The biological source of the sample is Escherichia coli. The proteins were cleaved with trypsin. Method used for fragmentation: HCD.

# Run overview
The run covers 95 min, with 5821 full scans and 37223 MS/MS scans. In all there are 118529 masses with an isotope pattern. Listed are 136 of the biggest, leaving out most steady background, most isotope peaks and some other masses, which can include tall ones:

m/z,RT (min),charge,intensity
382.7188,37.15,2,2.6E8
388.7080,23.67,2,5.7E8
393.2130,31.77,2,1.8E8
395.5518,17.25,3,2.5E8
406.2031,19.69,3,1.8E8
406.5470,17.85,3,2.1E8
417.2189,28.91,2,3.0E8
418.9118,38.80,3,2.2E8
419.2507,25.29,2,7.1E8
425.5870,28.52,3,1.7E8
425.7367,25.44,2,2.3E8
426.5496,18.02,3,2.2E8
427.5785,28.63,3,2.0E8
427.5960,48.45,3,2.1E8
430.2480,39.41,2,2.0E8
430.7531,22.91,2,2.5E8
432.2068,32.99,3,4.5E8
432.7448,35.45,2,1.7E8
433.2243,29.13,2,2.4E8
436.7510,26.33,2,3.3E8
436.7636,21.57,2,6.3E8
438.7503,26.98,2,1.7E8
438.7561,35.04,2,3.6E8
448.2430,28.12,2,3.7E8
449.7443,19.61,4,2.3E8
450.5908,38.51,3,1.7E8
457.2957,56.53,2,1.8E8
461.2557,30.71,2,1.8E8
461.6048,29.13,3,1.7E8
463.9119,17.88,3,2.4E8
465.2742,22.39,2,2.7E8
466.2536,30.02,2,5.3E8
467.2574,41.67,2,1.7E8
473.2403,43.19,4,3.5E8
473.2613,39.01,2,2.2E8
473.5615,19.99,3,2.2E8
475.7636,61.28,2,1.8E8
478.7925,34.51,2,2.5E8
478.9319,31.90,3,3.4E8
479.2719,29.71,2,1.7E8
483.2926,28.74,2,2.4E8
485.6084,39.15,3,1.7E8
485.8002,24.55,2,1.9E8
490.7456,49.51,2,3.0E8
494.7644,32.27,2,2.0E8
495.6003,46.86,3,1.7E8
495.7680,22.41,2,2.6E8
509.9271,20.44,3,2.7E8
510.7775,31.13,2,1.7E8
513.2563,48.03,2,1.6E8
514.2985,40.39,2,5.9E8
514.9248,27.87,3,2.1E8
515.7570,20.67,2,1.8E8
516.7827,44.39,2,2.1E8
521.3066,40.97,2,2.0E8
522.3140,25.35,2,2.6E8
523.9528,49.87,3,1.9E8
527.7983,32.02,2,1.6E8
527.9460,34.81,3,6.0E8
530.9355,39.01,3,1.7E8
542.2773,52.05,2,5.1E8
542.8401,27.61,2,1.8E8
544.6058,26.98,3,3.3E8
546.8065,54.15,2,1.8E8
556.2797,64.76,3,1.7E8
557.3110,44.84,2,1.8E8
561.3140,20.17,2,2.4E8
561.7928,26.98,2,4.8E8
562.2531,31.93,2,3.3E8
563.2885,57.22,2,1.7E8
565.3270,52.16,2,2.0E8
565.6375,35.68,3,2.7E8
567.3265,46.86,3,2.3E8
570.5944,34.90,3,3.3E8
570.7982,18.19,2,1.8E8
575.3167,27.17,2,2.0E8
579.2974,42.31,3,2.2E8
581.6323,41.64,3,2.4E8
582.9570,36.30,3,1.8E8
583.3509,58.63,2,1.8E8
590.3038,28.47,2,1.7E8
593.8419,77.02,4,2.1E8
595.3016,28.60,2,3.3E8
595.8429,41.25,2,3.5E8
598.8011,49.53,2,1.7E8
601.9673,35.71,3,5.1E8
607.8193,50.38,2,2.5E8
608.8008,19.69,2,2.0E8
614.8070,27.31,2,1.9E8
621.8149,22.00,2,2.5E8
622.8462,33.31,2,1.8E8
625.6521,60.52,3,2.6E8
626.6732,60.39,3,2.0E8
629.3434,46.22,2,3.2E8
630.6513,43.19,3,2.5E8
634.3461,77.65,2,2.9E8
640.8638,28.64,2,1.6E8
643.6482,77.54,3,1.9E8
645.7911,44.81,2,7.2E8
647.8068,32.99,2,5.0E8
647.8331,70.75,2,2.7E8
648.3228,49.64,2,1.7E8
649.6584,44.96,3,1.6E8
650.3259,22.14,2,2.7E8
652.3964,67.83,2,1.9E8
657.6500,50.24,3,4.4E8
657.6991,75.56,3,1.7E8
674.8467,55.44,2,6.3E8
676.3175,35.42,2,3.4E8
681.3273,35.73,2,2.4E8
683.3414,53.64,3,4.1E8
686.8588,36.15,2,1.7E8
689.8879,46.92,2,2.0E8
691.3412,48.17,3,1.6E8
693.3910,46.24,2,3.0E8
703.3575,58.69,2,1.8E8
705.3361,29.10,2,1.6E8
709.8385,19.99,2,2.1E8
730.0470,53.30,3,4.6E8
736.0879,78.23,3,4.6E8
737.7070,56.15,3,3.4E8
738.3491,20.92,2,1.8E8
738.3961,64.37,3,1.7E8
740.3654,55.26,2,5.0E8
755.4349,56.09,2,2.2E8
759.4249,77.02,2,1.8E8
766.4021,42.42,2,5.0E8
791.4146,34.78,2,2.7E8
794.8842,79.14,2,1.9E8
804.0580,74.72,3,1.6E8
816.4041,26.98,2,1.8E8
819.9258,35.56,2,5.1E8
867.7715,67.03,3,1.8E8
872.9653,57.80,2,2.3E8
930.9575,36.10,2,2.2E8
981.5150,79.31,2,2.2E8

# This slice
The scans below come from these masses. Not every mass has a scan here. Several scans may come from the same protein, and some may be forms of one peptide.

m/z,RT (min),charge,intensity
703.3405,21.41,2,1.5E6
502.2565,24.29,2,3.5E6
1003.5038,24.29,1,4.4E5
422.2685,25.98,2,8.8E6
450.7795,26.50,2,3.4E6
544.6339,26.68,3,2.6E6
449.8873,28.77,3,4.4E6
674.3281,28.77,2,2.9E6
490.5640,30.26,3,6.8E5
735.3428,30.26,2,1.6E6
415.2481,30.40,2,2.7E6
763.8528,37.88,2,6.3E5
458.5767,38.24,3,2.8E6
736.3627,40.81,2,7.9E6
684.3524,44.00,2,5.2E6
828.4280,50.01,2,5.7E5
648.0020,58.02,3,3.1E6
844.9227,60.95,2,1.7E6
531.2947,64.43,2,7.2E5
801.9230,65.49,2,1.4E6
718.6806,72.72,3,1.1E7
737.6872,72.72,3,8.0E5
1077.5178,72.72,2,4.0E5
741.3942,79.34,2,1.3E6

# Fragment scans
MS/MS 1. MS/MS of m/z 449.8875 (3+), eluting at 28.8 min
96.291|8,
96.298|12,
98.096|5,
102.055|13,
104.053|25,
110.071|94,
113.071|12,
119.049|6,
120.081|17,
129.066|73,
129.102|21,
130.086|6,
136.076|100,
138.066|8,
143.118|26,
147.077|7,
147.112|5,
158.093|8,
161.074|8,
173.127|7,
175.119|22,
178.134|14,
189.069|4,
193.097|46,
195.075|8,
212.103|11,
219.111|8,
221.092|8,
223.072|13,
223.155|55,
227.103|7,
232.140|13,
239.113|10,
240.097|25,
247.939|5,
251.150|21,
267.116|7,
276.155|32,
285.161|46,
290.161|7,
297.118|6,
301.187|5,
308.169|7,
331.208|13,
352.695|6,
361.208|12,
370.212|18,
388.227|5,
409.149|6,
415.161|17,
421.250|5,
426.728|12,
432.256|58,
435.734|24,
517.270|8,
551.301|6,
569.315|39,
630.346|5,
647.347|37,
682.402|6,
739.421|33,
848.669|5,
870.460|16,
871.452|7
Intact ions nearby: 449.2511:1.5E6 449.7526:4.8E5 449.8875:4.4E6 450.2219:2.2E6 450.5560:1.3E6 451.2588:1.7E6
Best hit: EQGYMGLHTVGR - confident
Protein: Peptidase B (pepB, P58473)
Labelled peaks:
mz,ion
102.055,a1
104.053,immonium M
110.071,immonium H
136.076,immonium Y
158.093,y1-NH3
161.074,int. MG-CO
175.119,y1
189.069,int. MG
193.097,int. GY-CO
221.092,int. GY
223.155,int. LH-CO
232.140,y2
239.113,int. HT
240.097,b2-H2O
251.150,int. LH
276.155,y5-H2O++
285.161,y5++
297.118,b3-H2O
308.169,int. GLH
331.208,y3
361.208,y7-H2O++
370.212,y7++
426.728,y8-H2O++
432.256,y4
435.734,y8++
517.270,y9++
551.301,y5-H2O
569.315,y5
682.402,y6
739.421,y7
870.460,y8

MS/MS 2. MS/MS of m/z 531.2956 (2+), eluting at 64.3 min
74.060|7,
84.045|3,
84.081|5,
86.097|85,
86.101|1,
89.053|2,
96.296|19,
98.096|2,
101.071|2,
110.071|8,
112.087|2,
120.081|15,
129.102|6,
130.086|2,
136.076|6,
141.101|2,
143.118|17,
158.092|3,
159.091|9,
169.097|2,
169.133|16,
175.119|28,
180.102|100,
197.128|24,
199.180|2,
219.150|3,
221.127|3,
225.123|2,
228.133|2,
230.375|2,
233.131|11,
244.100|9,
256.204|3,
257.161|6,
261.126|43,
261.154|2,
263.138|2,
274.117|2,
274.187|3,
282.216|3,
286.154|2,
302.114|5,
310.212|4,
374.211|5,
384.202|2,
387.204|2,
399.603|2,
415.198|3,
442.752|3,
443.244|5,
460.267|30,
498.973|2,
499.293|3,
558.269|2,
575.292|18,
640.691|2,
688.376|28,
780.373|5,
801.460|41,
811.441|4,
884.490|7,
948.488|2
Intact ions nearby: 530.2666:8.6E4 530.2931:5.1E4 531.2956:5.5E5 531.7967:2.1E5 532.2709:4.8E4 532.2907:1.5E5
Best hit: LM[Oxidation]IIDWVR - confident
Protein: Peptidase B (pepB, P58473)
Labelled peaks:
mz,ion
86.097,immonium L/I
112.087,immonium R-NH3
158.092,y1-NH3
159.091,immonium W
175.119,y1
197.128,b2-CH4SO
233.131,a2
257.161,y2-NH3
261.126,b2
274.117,int. DW-CO
274.187,y2
286.154,int. WV
302.114,int. DW
310.212,b3-CH4SO
374.211,b3
415.198,int. IDW
460.267,y3
499.293,prec-CH4SO++
558.269,y4-NH3
575.292,y4
688.376,y5
801.460,y6
948.488,y7

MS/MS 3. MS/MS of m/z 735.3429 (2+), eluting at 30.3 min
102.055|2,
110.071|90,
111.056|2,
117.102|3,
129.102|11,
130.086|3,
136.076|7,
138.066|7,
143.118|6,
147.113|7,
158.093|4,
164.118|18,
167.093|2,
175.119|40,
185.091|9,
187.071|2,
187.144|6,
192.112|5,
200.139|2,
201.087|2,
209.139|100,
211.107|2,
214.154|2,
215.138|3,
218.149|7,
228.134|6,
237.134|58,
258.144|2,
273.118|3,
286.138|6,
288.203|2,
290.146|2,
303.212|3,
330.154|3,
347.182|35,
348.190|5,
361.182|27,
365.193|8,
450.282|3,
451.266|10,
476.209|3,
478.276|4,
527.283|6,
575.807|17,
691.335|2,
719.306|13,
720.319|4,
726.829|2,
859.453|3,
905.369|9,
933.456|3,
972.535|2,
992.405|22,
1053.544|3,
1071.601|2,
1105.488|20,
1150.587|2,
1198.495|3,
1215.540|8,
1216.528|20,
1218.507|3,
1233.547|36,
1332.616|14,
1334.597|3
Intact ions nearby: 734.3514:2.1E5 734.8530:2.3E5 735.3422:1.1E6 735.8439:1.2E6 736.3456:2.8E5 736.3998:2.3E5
Best hit: HVQLSGEGWDADR - confident
Protein: Peptidase B (pepB, P58473)
Labelled peaks:
mz,ion
102.055,immonium E
110.071,immonium H
158.093,y1-NH3
175.119,y1
187.071,int. GE
200.139,int. VQ-CO
209.139,a2
228.134,int. VQ
237.134,b2
258.144,int. LSG
273.118,y2-NH3
290.146,y2
347.182,b3-H2O
361.182,y3
365.193,b3
450.282,a4
476.209,y4
478.276,b4
719.306,y6
726.829,prec-NH3++
905.369,y8
992.405,y9
1105.488,y10
1215.540,y11-H2O
1216.528,y11-NH3
1233.547,y11
1332.616,y12

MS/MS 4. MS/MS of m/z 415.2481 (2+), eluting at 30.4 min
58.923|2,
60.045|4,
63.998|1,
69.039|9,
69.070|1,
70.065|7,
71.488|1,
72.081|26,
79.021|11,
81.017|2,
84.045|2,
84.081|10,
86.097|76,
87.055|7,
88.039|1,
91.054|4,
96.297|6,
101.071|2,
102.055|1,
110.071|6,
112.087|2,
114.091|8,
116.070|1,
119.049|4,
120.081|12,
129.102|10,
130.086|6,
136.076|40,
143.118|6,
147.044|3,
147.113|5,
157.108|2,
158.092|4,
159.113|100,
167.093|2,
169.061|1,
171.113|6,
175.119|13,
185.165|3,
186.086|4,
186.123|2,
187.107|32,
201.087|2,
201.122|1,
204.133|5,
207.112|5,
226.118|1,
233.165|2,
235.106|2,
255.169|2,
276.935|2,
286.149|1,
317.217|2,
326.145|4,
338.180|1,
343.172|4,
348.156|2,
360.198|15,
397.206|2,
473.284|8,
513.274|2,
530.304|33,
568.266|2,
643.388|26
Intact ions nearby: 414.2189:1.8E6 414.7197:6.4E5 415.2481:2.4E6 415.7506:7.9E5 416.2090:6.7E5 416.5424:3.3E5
Best hit: SVLGIGQR - confident
Protein: Inner membrane protein YqjE (yqjE, P64586)
Labelled peaks:
mz,ion
60.045,a1
72.081,immonium V
84.045,immonium Q-NH3
86.097,immonium L/I
101.071,immonium Q
112.087,immonium R-NH3
143.118,int. LG-CO
157.108,y1-H2O
158.092,y1-NH3
159.113,a2
171.113,int. LG
175.119,y1
186.086,int. GQ
187.107,b2
286.149,y2-NH3
343.172,y3-NH3
360.198,y3
473.284,y4
513.274,y5-NH3
530.304,y5
643.388,y6

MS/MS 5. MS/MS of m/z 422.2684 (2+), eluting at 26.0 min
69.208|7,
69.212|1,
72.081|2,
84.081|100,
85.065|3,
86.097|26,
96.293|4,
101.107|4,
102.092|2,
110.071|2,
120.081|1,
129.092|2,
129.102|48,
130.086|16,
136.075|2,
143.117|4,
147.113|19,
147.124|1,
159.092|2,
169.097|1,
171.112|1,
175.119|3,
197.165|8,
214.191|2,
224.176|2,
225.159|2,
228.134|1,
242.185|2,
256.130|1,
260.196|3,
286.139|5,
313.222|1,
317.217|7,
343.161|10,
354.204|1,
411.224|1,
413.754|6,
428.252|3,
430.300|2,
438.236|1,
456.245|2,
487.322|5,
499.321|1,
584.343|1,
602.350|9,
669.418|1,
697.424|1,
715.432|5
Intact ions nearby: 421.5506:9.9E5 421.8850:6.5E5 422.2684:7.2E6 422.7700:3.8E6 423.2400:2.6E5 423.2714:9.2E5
Best hit: KIDGLGIK - confident
Protein: Peptidase B (pepB, P58473)
Labelled peaks:
mz,ion
84.081,immonium K-NH3
86.097,immonium L/I
101.107,a1
129.102,y1-H2O
130.086,y1-NH3
147.113,y1
214.191,a2
224.176,b2-H2O
225.159,b2-NH3
228.134,int. GLG
242.185,b2
260.196,y2
286.139,int. IDG
317.217,y3
343.161,int. DGLG
413.754,prec-NH3++
430.300,y4
487.322,y5
584.343,b6
602.350,y6
697.424,b7
715.432,y7

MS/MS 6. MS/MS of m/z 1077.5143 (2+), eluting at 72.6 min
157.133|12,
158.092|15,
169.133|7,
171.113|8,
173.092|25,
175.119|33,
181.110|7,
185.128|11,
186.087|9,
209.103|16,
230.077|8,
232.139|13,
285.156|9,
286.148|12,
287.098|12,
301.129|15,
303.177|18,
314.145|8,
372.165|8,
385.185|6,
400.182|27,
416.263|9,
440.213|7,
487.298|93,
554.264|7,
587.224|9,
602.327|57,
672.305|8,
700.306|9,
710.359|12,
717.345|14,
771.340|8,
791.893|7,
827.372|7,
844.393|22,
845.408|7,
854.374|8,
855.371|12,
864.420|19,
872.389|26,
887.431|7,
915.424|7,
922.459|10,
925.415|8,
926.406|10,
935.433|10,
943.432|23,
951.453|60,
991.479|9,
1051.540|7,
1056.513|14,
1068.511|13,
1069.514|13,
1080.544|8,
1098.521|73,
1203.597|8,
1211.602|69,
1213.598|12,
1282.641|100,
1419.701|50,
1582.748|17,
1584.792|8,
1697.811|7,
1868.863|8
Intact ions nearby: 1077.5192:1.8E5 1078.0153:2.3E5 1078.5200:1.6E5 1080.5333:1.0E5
Best hit: TALGNDYHALFSFDDALAGR - confident
Protein: Peptidase B (pepB, P58473)
Labelled peaks:
mz,ion
157.133,int. AL-CO
158.092,y1-NH3
171.113,int. LG
173.092,b2
175.119,y1
181.110,int. HA-CO
185.128,int. AL
209.103,int. HA
230.077,int. ND
232.139,y2
285.156,int. LGN
286.148,y3-NH3
287.098,int. GND
301.129,int. YH
303.177,y3
372.165,int. YHA
400.182,int. LGND
416.263,y4
440.213,b5-NH3
487.298,y5
554.264,b6-H2O
602.327,y6
710.359,y13++
717.345,y7
791.893,y14++
844.393,a8
854.374,b8-H2O
855.371,b8-NH3
864.420,y8
872.389,b8
925.415,b9-H2O
926.406,b9-NH3
943.432,b9
951.453,y9
991.479,y18++
1056.513,b10
1068.511,prec-H2O++
1098.521,y10
1203.597,b11
1211.602,y11
1282.641,y12
1419.701,y13
1582.748,y14
1697.811,y15
1868.863,y17

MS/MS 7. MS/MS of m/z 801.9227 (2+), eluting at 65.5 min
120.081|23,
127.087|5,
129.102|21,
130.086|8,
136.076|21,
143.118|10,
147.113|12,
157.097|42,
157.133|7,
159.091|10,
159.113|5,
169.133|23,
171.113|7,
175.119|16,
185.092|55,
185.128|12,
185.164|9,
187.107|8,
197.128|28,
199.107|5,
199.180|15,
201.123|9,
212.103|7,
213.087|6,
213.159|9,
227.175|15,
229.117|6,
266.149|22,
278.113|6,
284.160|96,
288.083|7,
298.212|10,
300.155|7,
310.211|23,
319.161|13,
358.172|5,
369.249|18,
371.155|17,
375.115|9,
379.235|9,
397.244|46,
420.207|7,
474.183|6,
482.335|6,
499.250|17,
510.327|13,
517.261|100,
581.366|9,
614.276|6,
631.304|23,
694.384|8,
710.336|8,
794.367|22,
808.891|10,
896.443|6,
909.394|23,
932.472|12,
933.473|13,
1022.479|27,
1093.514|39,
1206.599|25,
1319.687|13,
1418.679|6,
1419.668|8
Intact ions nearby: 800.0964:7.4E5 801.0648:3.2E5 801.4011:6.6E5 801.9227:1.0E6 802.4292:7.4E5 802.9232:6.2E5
Best hit: SPVLLALDYNPTGDK - confident
Protein: Peptidase B (pepB, P58473)
Labelled peaks:
mz,ion
129.102,y1-H2O
130.086,y1-NH3
136.076,immonium Y
147.113,y1
157.097,a2
157.133,int. LA-CO
169.133,int. PV-CO
171.113,int. PT-CO
185.092,b2
185.128,int. LA
185.164,int. VL-CO
197.128,int. PV
199.107,int. PT
199.180,int. LL-CO
201.123,int. LD-CO
212.103,int. NP
213.159,int. VL
227.175,int. LL
229.117,int. LD
266.149,b3-H2O
278.113,int. YN
284.160,b3
298.212,int. LLA
300.155,int. ALD
310.211,int. PVL
319.161,y3
369.249,a4
371.155,int. PTGD
379.235,b4-H2O
397.244,b4
420.207,y4
482.335,a5
499.250,y5-H2O
510.327,b5
517.261,y5
581.366,b6
614.276,y6-NH3
631.304,y6
794.367,y7
909.394,y8
1022.479,y9
1093.514,y10
1206.599,y11
1319.687,y12

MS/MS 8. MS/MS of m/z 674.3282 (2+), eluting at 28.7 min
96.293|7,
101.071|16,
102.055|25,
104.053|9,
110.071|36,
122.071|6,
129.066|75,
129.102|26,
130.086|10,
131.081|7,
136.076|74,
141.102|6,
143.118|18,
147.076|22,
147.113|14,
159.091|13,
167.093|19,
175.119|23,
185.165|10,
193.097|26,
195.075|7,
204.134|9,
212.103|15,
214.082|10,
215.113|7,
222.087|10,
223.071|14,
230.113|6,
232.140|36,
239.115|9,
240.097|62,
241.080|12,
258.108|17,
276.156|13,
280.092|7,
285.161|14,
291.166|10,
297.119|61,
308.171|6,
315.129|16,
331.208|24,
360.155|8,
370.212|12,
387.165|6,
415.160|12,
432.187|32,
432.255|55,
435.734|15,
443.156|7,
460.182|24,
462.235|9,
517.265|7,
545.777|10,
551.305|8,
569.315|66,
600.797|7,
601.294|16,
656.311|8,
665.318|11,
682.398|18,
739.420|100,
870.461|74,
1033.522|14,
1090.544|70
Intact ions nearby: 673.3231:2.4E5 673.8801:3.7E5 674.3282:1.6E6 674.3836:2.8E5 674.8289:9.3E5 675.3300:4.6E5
The same neutral mass as scan 1, at another charge and at about the same time. Recurring here: that scan's y4, y5, y6, y7, y7++, y8, y8++ and y9++.
Best hit: EQGYMGLHTVGR - confident
Protein: Peptidase B (pepB, P58473)
Labelled peaks:
mz,ion
101.071,immonium Q
102.055,a1
104.053,immonium M
110.071,immonium H
136.076,immonium Y
175.119,y1
215.113,y2-NH3
230.113,a2
232.140,y2
239.115,int. HT
240.097,b2-H2O
241.080,b2-NH3
258.108,b2
297.119,b3-H2O
308.171,int. GLH
315.129,b3
331.208,y3
370.212,y7++
432.255,y4
435.734,y8++
460.182,b4-H2O
517.265,y9++
545.777,y10++
551.305,y5-H2O
569.315,y5
600.797,y11-H2O++
601.294,y11-NH3++
665.318,prec-H2O++
682.398,y6
739.420,y7
870.461,y8
1033.522,y9
1090.544,y10

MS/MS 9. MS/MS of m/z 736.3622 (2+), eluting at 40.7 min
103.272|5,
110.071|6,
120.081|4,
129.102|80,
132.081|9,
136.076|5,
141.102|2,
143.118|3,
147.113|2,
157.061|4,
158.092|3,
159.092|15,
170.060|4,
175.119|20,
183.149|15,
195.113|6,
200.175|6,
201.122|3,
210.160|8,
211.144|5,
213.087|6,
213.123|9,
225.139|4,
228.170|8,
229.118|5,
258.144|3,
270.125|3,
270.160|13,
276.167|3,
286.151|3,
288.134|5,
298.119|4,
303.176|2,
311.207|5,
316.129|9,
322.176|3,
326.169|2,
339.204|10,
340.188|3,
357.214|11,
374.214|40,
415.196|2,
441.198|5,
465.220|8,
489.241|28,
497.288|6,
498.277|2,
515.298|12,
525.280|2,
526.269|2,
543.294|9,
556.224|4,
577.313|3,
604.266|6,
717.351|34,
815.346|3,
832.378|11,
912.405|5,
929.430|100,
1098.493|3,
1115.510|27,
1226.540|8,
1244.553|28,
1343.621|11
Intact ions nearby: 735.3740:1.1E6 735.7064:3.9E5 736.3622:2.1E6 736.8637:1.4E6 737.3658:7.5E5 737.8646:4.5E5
Best hit: KVEWPDLDDAQR - confident
Protein: Peptidase B (pepB, P58473)
Labelled peaks:
mz,ion
158.092,y1-NH3
159.092,immonium W
175.119,y1
200.175,a2
201.122,int. VE-CO
210.160,b2-H2O
211.144,b2-NH3
213.087,int. PD
228.170,b2
229.118,int. VE
286.151,y2-NH3
288.134,int. EW-CO
298.119,int. EW-H2O
303.176,y2
316.129,int. EW
326.169,int. PDL
339.204,b3-H2O
340.188,b3-NH3
357.214,b3
374.214,y3
415.196,int. VEW
441.198,int. PDLD
465.220,y8++
489.241,y4
515.298,a4
525.280,b4-H2O
526.269,b4-NH3
543.294,b4
556.224,int. PDLDD
604.266,y5
717.351,y6
815.346,y7-NH3
832.378,y7
912.405,y8-NH3
929.430,y8
1115.510,y9
1226.540,y10-H2O
1244.553,y10
1343.621,y11

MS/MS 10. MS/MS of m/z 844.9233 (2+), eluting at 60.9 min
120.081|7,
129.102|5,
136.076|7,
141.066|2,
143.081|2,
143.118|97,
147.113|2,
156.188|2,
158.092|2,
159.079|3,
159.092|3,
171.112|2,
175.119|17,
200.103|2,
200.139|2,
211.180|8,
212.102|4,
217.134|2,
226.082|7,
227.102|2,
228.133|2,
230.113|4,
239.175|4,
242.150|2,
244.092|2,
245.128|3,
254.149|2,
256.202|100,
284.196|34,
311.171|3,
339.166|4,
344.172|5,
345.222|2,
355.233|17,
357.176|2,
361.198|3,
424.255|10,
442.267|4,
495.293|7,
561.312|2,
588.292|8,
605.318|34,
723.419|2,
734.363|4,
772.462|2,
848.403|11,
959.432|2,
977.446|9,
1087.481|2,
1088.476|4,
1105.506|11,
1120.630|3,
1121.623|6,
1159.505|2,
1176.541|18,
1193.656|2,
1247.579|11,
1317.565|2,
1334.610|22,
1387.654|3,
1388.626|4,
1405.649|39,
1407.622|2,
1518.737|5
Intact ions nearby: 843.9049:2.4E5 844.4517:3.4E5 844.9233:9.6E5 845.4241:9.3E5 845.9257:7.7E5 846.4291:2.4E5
Best hit: [Carbamidomethyl]-LLASAAQENEPFWR - leaning
Protein: a variant or close relative of Peptidase B (pepB, P58473), if the peptide is right
Labelled peaks:
mz,ion
120.081,immonium F
143.081,int. AA
143.118,a1
158.092,y1-NH3
159.092,immonium W
171.112,b1
175.119,y1
200.103,int. AQ
212.102,int. ASA-H2O
217.134,int. PF-CO
226.082,int. EN-H2O
227.102,int. EP
230.113,int. ASA
244.092,int. EN
245.128,int. PF
256.202,a2
284.196,b2
344.172,y2-NH3
355.233,b3
361.198,y2
424.255,b4-H2O
442.267,b4
495.293,b5-H2O
588.292,y4-NH3
605.318,y4
734.363,y5
848.403,y6
959.432,y7-H2O
977.446,y7
1088.476,y8-NH3
1105.506,y8
1159.505,y9-NH3
1176.541,y9
1247.579,y10
1334.610,y11
1388.626,y12-NH3
1405.649,y12
1518.737,y13

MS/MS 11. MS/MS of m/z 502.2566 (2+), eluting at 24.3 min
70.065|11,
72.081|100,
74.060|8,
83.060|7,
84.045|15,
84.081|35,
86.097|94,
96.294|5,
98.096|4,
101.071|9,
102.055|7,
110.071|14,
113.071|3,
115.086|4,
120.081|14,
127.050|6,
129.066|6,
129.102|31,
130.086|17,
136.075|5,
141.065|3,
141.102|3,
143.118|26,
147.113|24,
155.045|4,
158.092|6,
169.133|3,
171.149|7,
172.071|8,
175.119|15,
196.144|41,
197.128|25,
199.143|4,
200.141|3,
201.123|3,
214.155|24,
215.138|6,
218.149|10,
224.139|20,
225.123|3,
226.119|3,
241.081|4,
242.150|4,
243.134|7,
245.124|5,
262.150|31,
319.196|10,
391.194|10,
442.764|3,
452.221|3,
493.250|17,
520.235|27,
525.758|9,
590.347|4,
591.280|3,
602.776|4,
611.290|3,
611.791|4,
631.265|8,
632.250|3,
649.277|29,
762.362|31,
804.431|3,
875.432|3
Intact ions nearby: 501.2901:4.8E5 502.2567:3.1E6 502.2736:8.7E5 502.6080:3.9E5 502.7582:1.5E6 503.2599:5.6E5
Best hit: QLLEEESR - confident
Protein: Inner membrane protein YqjE (yqjE, P64586)
Labelled peaks:
mz,ion
84.045,immonium E-H2O
86.097,immonium L/I
101.071,a1
102.055,immonium E
158.092,y1-NH3
175.119,y1
214.155,a2
224.139,b2-H2O
225.123,b2-NH3
242.150,b2
245.124,y2-NH3
262.150,y2
391.194,y3
493.250,prec-H2O++
520.235,y4
631.265,y5-H2O
632.250,y5-NH3
649.277,y5
762.362,y6

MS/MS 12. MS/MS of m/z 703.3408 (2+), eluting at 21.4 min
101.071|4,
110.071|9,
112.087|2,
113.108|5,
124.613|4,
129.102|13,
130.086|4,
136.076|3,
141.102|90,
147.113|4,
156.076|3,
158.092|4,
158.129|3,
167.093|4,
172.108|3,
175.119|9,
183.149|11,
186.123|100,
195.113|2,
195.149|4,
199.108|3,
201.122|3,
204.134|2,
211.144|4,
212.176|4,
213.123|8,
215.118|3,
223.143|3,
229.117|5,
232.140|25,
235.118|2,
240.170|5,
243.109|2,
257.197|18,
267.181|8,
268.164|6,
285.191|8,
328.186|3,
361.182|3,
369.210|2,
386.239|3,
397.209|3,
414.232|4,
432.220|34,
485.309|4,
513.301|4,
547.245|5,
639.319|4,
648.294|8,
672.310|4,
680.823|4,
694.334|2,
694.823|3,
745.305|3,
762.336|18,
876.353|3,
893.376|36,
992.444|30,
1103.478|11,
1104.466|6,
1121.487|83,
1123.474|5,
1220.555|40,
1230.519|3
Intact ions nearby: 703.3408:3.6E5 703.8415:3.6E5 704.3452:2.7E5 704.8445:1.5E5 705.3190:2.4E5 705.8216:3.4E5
Best hit: [Carbamidomethyl]-KVEVMNTDAEGR - fairly confident
Protein: Peptidase B (pepB, P58473)
Labelled peaks:
mz,ion
112.087,immonium R-NH3
158.092,y1-NH3
158.129,a1
175.119,y1
186.123,b1
201.122,int. VE-CO
229.117,int. VE
232.140,y2
257.197,a2
267.181,b2-H2O
268.164,b2-NH3
285.191,b2
328.186,int. VEV
361.182,y3
386.239,a3
397.209,b3-NH3
414.232,b3
432.220,y4
485.309,a4
513.301,b4
547.245,y5
648.294,y6
694.334,prec-H2O++
694.823,prec-NH3++
745.305,y7-NH3
762.336,y7
876.353,y8-NH3
893.376,y8
992.444,y9
1103.478,y10-H2O
1104.466,y10-NH3
1121.487,y10
1220.555,y11

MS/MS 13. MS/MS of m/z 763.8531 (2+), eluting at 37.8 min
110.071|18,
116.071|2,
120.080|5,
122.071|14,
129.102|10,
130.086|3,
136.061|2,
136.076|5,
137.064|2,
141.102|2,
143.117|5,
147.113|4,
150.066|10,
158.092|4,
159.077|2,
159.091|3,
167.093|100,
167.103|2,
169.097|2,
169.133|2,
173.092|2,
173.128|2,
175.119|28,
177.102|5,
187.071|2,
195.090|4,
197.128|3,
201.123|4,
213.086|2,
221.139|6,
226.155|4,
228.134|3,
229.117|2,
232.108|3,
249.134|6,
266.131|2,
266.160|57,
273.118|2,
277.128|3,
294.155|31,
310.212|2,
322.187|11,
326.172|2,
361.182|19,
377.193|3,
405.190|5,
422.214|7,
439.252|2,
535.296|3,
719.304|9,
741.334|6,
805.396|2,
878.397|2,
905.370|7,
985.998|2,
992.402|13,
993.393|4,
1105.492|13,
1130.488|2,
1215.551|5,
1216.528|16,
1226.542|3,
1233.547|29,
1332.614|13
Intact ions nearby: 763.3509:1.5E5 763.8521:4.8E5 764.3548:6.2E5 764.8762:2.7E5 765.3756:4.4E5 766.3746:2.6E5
Best hit: [Carbamidomethyl]-HVQLSGEGWDADR - tentative; or H[Carbamidomethyl]VQLSGEGWDADR - tentative
The fragments leave the site open.
Protein: Peptidase B (pepB, P58473)
Labelled peaks for the first candidate:
mz,ion
110.071,immonium H
158.092,y1-NH3
159.077,int. GE-CO
159.091,immonium W
167.093,a1
173.128,int. LS-CO
175.119,y1
187.071,int. GE
195.090,b1
201.123,int. LS
228.134,int. VQ
266.160,a2
273.118,y2-NH3
294.155,b2
361.182,y3
405.190,b3-NH3
422.214,b3
535.296,b4
719.304,y6
905.370,y8
992.402,y9
1105.492,y10
1216.528,y11-NH3
1233.547,y11
1332.614,y12

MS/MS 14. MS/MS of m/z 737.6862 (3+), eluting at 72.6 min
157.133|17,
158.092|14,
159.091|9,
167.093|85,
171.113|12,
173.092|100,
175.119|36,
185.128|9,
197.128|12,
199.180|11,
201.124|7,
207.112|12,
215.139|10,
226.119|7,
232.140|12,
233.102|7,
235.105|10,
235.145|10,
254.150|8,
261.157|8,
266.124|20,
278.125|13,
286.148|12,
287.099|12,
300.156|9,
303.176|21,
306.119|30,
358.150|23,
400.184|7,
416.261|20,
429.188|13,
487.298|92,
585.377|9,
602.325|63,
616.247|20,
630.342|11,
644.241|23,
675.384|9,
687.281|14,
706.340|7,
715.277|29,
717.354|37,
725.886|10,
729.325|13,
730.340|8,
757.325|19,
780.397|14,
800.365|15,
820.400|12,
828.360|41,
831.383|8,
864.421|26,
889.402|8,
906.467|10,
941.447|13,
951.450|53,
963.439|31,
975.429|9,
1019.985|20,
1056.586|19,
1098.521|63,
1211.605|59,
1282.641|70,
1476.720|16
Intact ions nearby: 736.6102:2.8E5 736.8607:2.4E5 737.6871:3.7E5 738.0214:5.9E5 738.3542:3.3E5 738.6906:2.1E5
Relative to scan 6, this peptide measures about 57.02 Da heavier. The peaks in common include that scan's y5, y6, y7, y8, y9, y10, y11 and y12. Moved by the same mass, divided by the ion's charge: that scan's y13 to 1476.720, y14++ to 820.400, y18++ to 1019.985.
Best hit: TALGNDYH[Carbamidomethyl]ALFSFDDALAGR - fairly confident
Protein: Peptidase B (pepB, P58473)
Labelled peaks:
mz,ion
157.133,int. AL-CO
158.092,y1-NH3
171.113,int. LG
173.092,b2
175.119,y1
185.128,int. AL
207.112,int. FS-CO
232.140,y2
235.105,int. FS
266.124,int. H[Carbamidomethyl]A
286.148,y3-NH3
287.099,int. GND
300.156,int. DAL
303.176,y3
358.150,int. YH[Carbamidomethyl]
400.184,int. LGND
416.261,y4
429.188,int. YH[Carbamidomethyl]A
487.298,y5
602.325,y6
717.354,y7
820.400,y14++
864.421,y8
889.402,b16-H2O++
951.450,y9
963.439,y17++
1019.985,y18++
1098.521,y10
1211.605,y11
1282.641,y12
1476.720,y13

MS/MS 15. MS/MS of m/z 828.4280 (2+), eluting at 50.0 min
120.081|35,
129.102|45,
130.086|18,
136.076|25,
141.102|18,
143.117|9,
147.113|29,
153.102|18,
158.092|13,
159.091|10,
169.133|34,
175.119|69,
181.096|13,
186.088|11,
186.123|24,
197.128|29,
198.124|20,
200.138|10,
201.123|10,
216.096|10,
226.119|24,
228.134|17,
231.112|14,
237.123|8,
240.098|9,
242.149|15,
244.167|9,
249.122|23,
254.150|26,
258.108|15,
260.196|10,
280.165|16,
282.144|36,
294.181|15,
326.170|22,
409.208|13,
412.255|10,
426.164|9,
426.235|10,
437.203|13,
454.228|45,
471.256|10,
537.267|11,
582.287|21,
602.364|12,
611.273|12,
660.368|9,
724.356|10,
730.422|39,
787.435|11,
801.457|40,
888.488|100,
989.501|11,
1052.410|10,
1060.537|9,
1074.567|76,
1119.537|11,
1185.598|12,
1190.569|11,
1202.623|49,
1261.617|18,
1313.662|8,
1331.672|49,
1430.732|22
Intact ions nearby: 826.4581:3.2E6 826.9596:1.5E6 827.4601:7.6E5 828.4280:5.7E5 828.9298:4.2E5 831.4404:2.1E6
Best hit: [Carbamidomethyl]-APVEQWSAGATGLGVR - leaning
Protein: Peptidase B (pepB, P58473), if the peptide is right
Labelled peaks:
mz,ion
158.092,y1-NH3
159.091,immonium W
169.133,int. PV-CO
175.119,y1
197.128,int. PV
198.124,a2
216.096,int. SAG
226.119,b2
228.134,int. GLG
240.098,int. EQ-H2O
258.108,int. EQ
326.170,int. PVE
426.235,a4
454.228,b4
582.287,b5
602.364,y6
730.422,y8
801.457,y9
888.488,y10
1074.567,y11
1185.598,y12-NH3
1202.623,y12
1313.662,y13-H2O
1331.672,y13
1430.732,y14

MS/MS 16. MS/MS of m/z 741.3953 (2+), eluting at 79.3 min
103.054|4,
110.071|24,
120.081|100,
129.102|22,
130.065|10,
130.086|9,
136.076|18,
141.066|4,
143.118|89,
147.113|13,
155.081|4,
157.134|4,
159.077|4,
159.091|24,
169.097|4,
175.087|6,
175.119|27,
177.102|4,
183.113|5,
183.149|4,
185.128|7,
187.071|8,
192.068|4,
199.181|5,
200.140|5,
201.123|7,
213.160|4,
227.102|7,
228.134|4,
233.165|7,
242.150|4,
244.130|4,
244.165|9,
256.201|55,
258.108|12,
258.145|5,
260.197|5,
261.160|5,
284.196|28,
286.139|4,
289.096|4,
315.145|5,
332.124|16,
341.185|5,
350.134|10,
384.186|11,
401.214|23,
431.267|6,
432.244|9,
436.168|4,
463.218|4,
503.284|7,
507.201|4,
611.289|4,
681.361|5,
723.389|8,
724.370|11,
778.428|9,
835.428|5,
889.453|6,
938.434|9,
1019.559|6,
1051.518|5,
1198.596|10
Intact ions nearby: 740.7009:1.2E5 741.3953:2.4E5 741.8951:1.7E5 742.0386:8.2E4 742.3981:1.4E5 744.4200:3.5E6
Best hit: DSFLLQGFWQLK - fairly confident
Protein: Transcriptional regulator GadE (gadE, P63206)
Labelled peaks:
mz,ion
120.081,immonium F
129.102,y1-H2O
130.086,y1-NH3
147.113,y1
159.091,immonium W
260.197,y2
332.124,b3-H2O
350.134,b3
463.218,b4
778.428,y6
889.453,y7-NH3
1019.559,y8

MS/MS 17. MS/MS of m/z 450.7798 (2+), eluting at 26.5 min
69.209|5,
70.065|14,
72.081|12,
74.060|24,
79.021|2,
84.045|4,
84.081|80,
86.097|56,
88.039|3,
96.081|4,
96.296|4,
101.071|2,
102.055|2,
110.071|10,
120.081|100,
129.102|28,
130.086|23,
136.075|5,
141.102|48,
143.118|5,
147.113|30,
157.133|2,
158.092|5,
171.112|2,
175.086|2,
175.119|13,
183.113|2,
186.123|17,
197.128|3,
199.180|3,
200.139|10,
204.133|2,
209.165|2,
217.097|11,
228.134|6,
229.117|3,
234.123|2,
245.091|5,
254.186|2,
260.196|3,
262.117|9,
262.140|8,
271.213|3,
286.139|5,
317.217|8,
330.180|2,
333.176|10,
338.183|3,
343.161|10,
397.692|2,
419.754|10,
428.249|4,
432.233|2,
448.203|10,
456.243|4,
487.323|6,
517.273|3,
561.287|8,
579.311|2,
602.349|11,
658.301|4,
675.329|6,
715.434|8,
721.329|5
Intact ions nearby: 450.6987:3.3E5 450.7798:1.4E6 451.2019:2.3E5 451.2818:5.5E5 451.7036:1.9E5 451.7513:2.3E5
Compared with scan 5, the neutral mass is about 57.02 Da heavier. The peaks in common include that scan's y1, y2, y3, y5, y6 and y7.
Best hit: [Carbamidomethyl]-KIDGLGIK - leaning; or K[Carbamidomethyl]IDGLGIK - doubtful
The fragments leave the site open.
Protein: Peptidase B (pepB, P58473)
Labelled peaks for the first candidate:
mz,ion
84.081,immonium K-NH3
86.097,immonium L/I
88.039,immonium D
129.102,y1-H2O
130.086,y1-NH3
147.113,y1
186.123,b1
228.134,int. GLG
260.196,y2
271.213,a2
286.139,int. IDG
317.217,y3
343.161,int. DGLG
487.323,y5
602.349,y6
715.434,y7

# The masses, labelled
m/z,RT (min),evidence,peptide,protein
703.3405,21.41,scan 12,[Carbamidomethyl]-KVEVMNTDAEGR,pepB
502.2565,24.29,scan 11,QLLEEESR,yqjE
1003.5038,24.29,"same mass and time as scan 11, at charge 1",QLLEEESR,yqjE
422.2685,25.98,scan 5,KIDGLGIK,pepB
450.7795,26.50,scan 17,[Carbamidomethyl]-KIDGLGIK (site uncertain),pepB
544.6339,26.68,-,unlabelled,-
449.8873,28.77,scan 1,EQGYMGLHTVGR,pepB
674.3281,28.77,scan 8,EQGYMGLHTVGR,pepB
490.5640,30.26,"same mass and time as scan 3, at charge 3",HVQLSGEGWDADR,pepB
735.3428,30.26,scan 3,HVQLSGEGWDADR,pepB
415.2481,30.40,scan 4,SVLGIGQR,yqjE
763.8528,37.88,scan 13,[Carbamidomethyl]-HVQLSGEGWDADR (site uncertain),pepB
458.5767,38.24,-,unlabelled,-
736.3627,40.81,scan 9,KVEWPDLDDAQR,pepB
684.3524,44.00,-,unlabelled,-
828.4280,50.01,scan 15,[Carbamidomethyl]-APVEQWSAGATGLGVR (uncertain),"pepB, if the peptide is right"
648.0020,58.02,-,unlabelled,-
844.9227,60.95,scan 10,[Carbamidomethyl]-LLASAAQENEPFWR (uncertain),"a variant or close relative of pepB, if the peptide is right"
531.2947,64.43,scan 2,LM[Oxidation]IIDWVR,pepB
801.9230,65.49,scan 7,SPVLLALDYNPTGDK,pepB
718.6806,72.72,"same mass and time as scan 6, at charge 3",TALGNDYHALFSFDDALAGR,pepB
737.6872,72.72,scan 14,TALGNDYH[Carbamidomethyl]ALFSFDDALAGR,pepB
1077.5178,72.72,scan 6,TALGNDYHALFSFDDALAGR,pepB
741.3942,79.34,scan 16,DSFLLQGFWQLK,gadE

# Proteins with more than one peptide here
- Scans 1, 2, 3, 5, 6, 7, 8, 9, 12, 13, 14 and 17: 8 peptides of Peptidase B (pepB, P58473). These scans cover residues 50-70, 86-97, 104-111, 154-165, 170-184, 270-281 and 311-330 of its 427 residues. Scans 10 and 15 may belong here too.
- Scans 4 and 11: 2 peptides of Inner membrane protein YqjE (yqjE, P64586). These scans cover residues 13-20 and 125-132 of its 134 residues.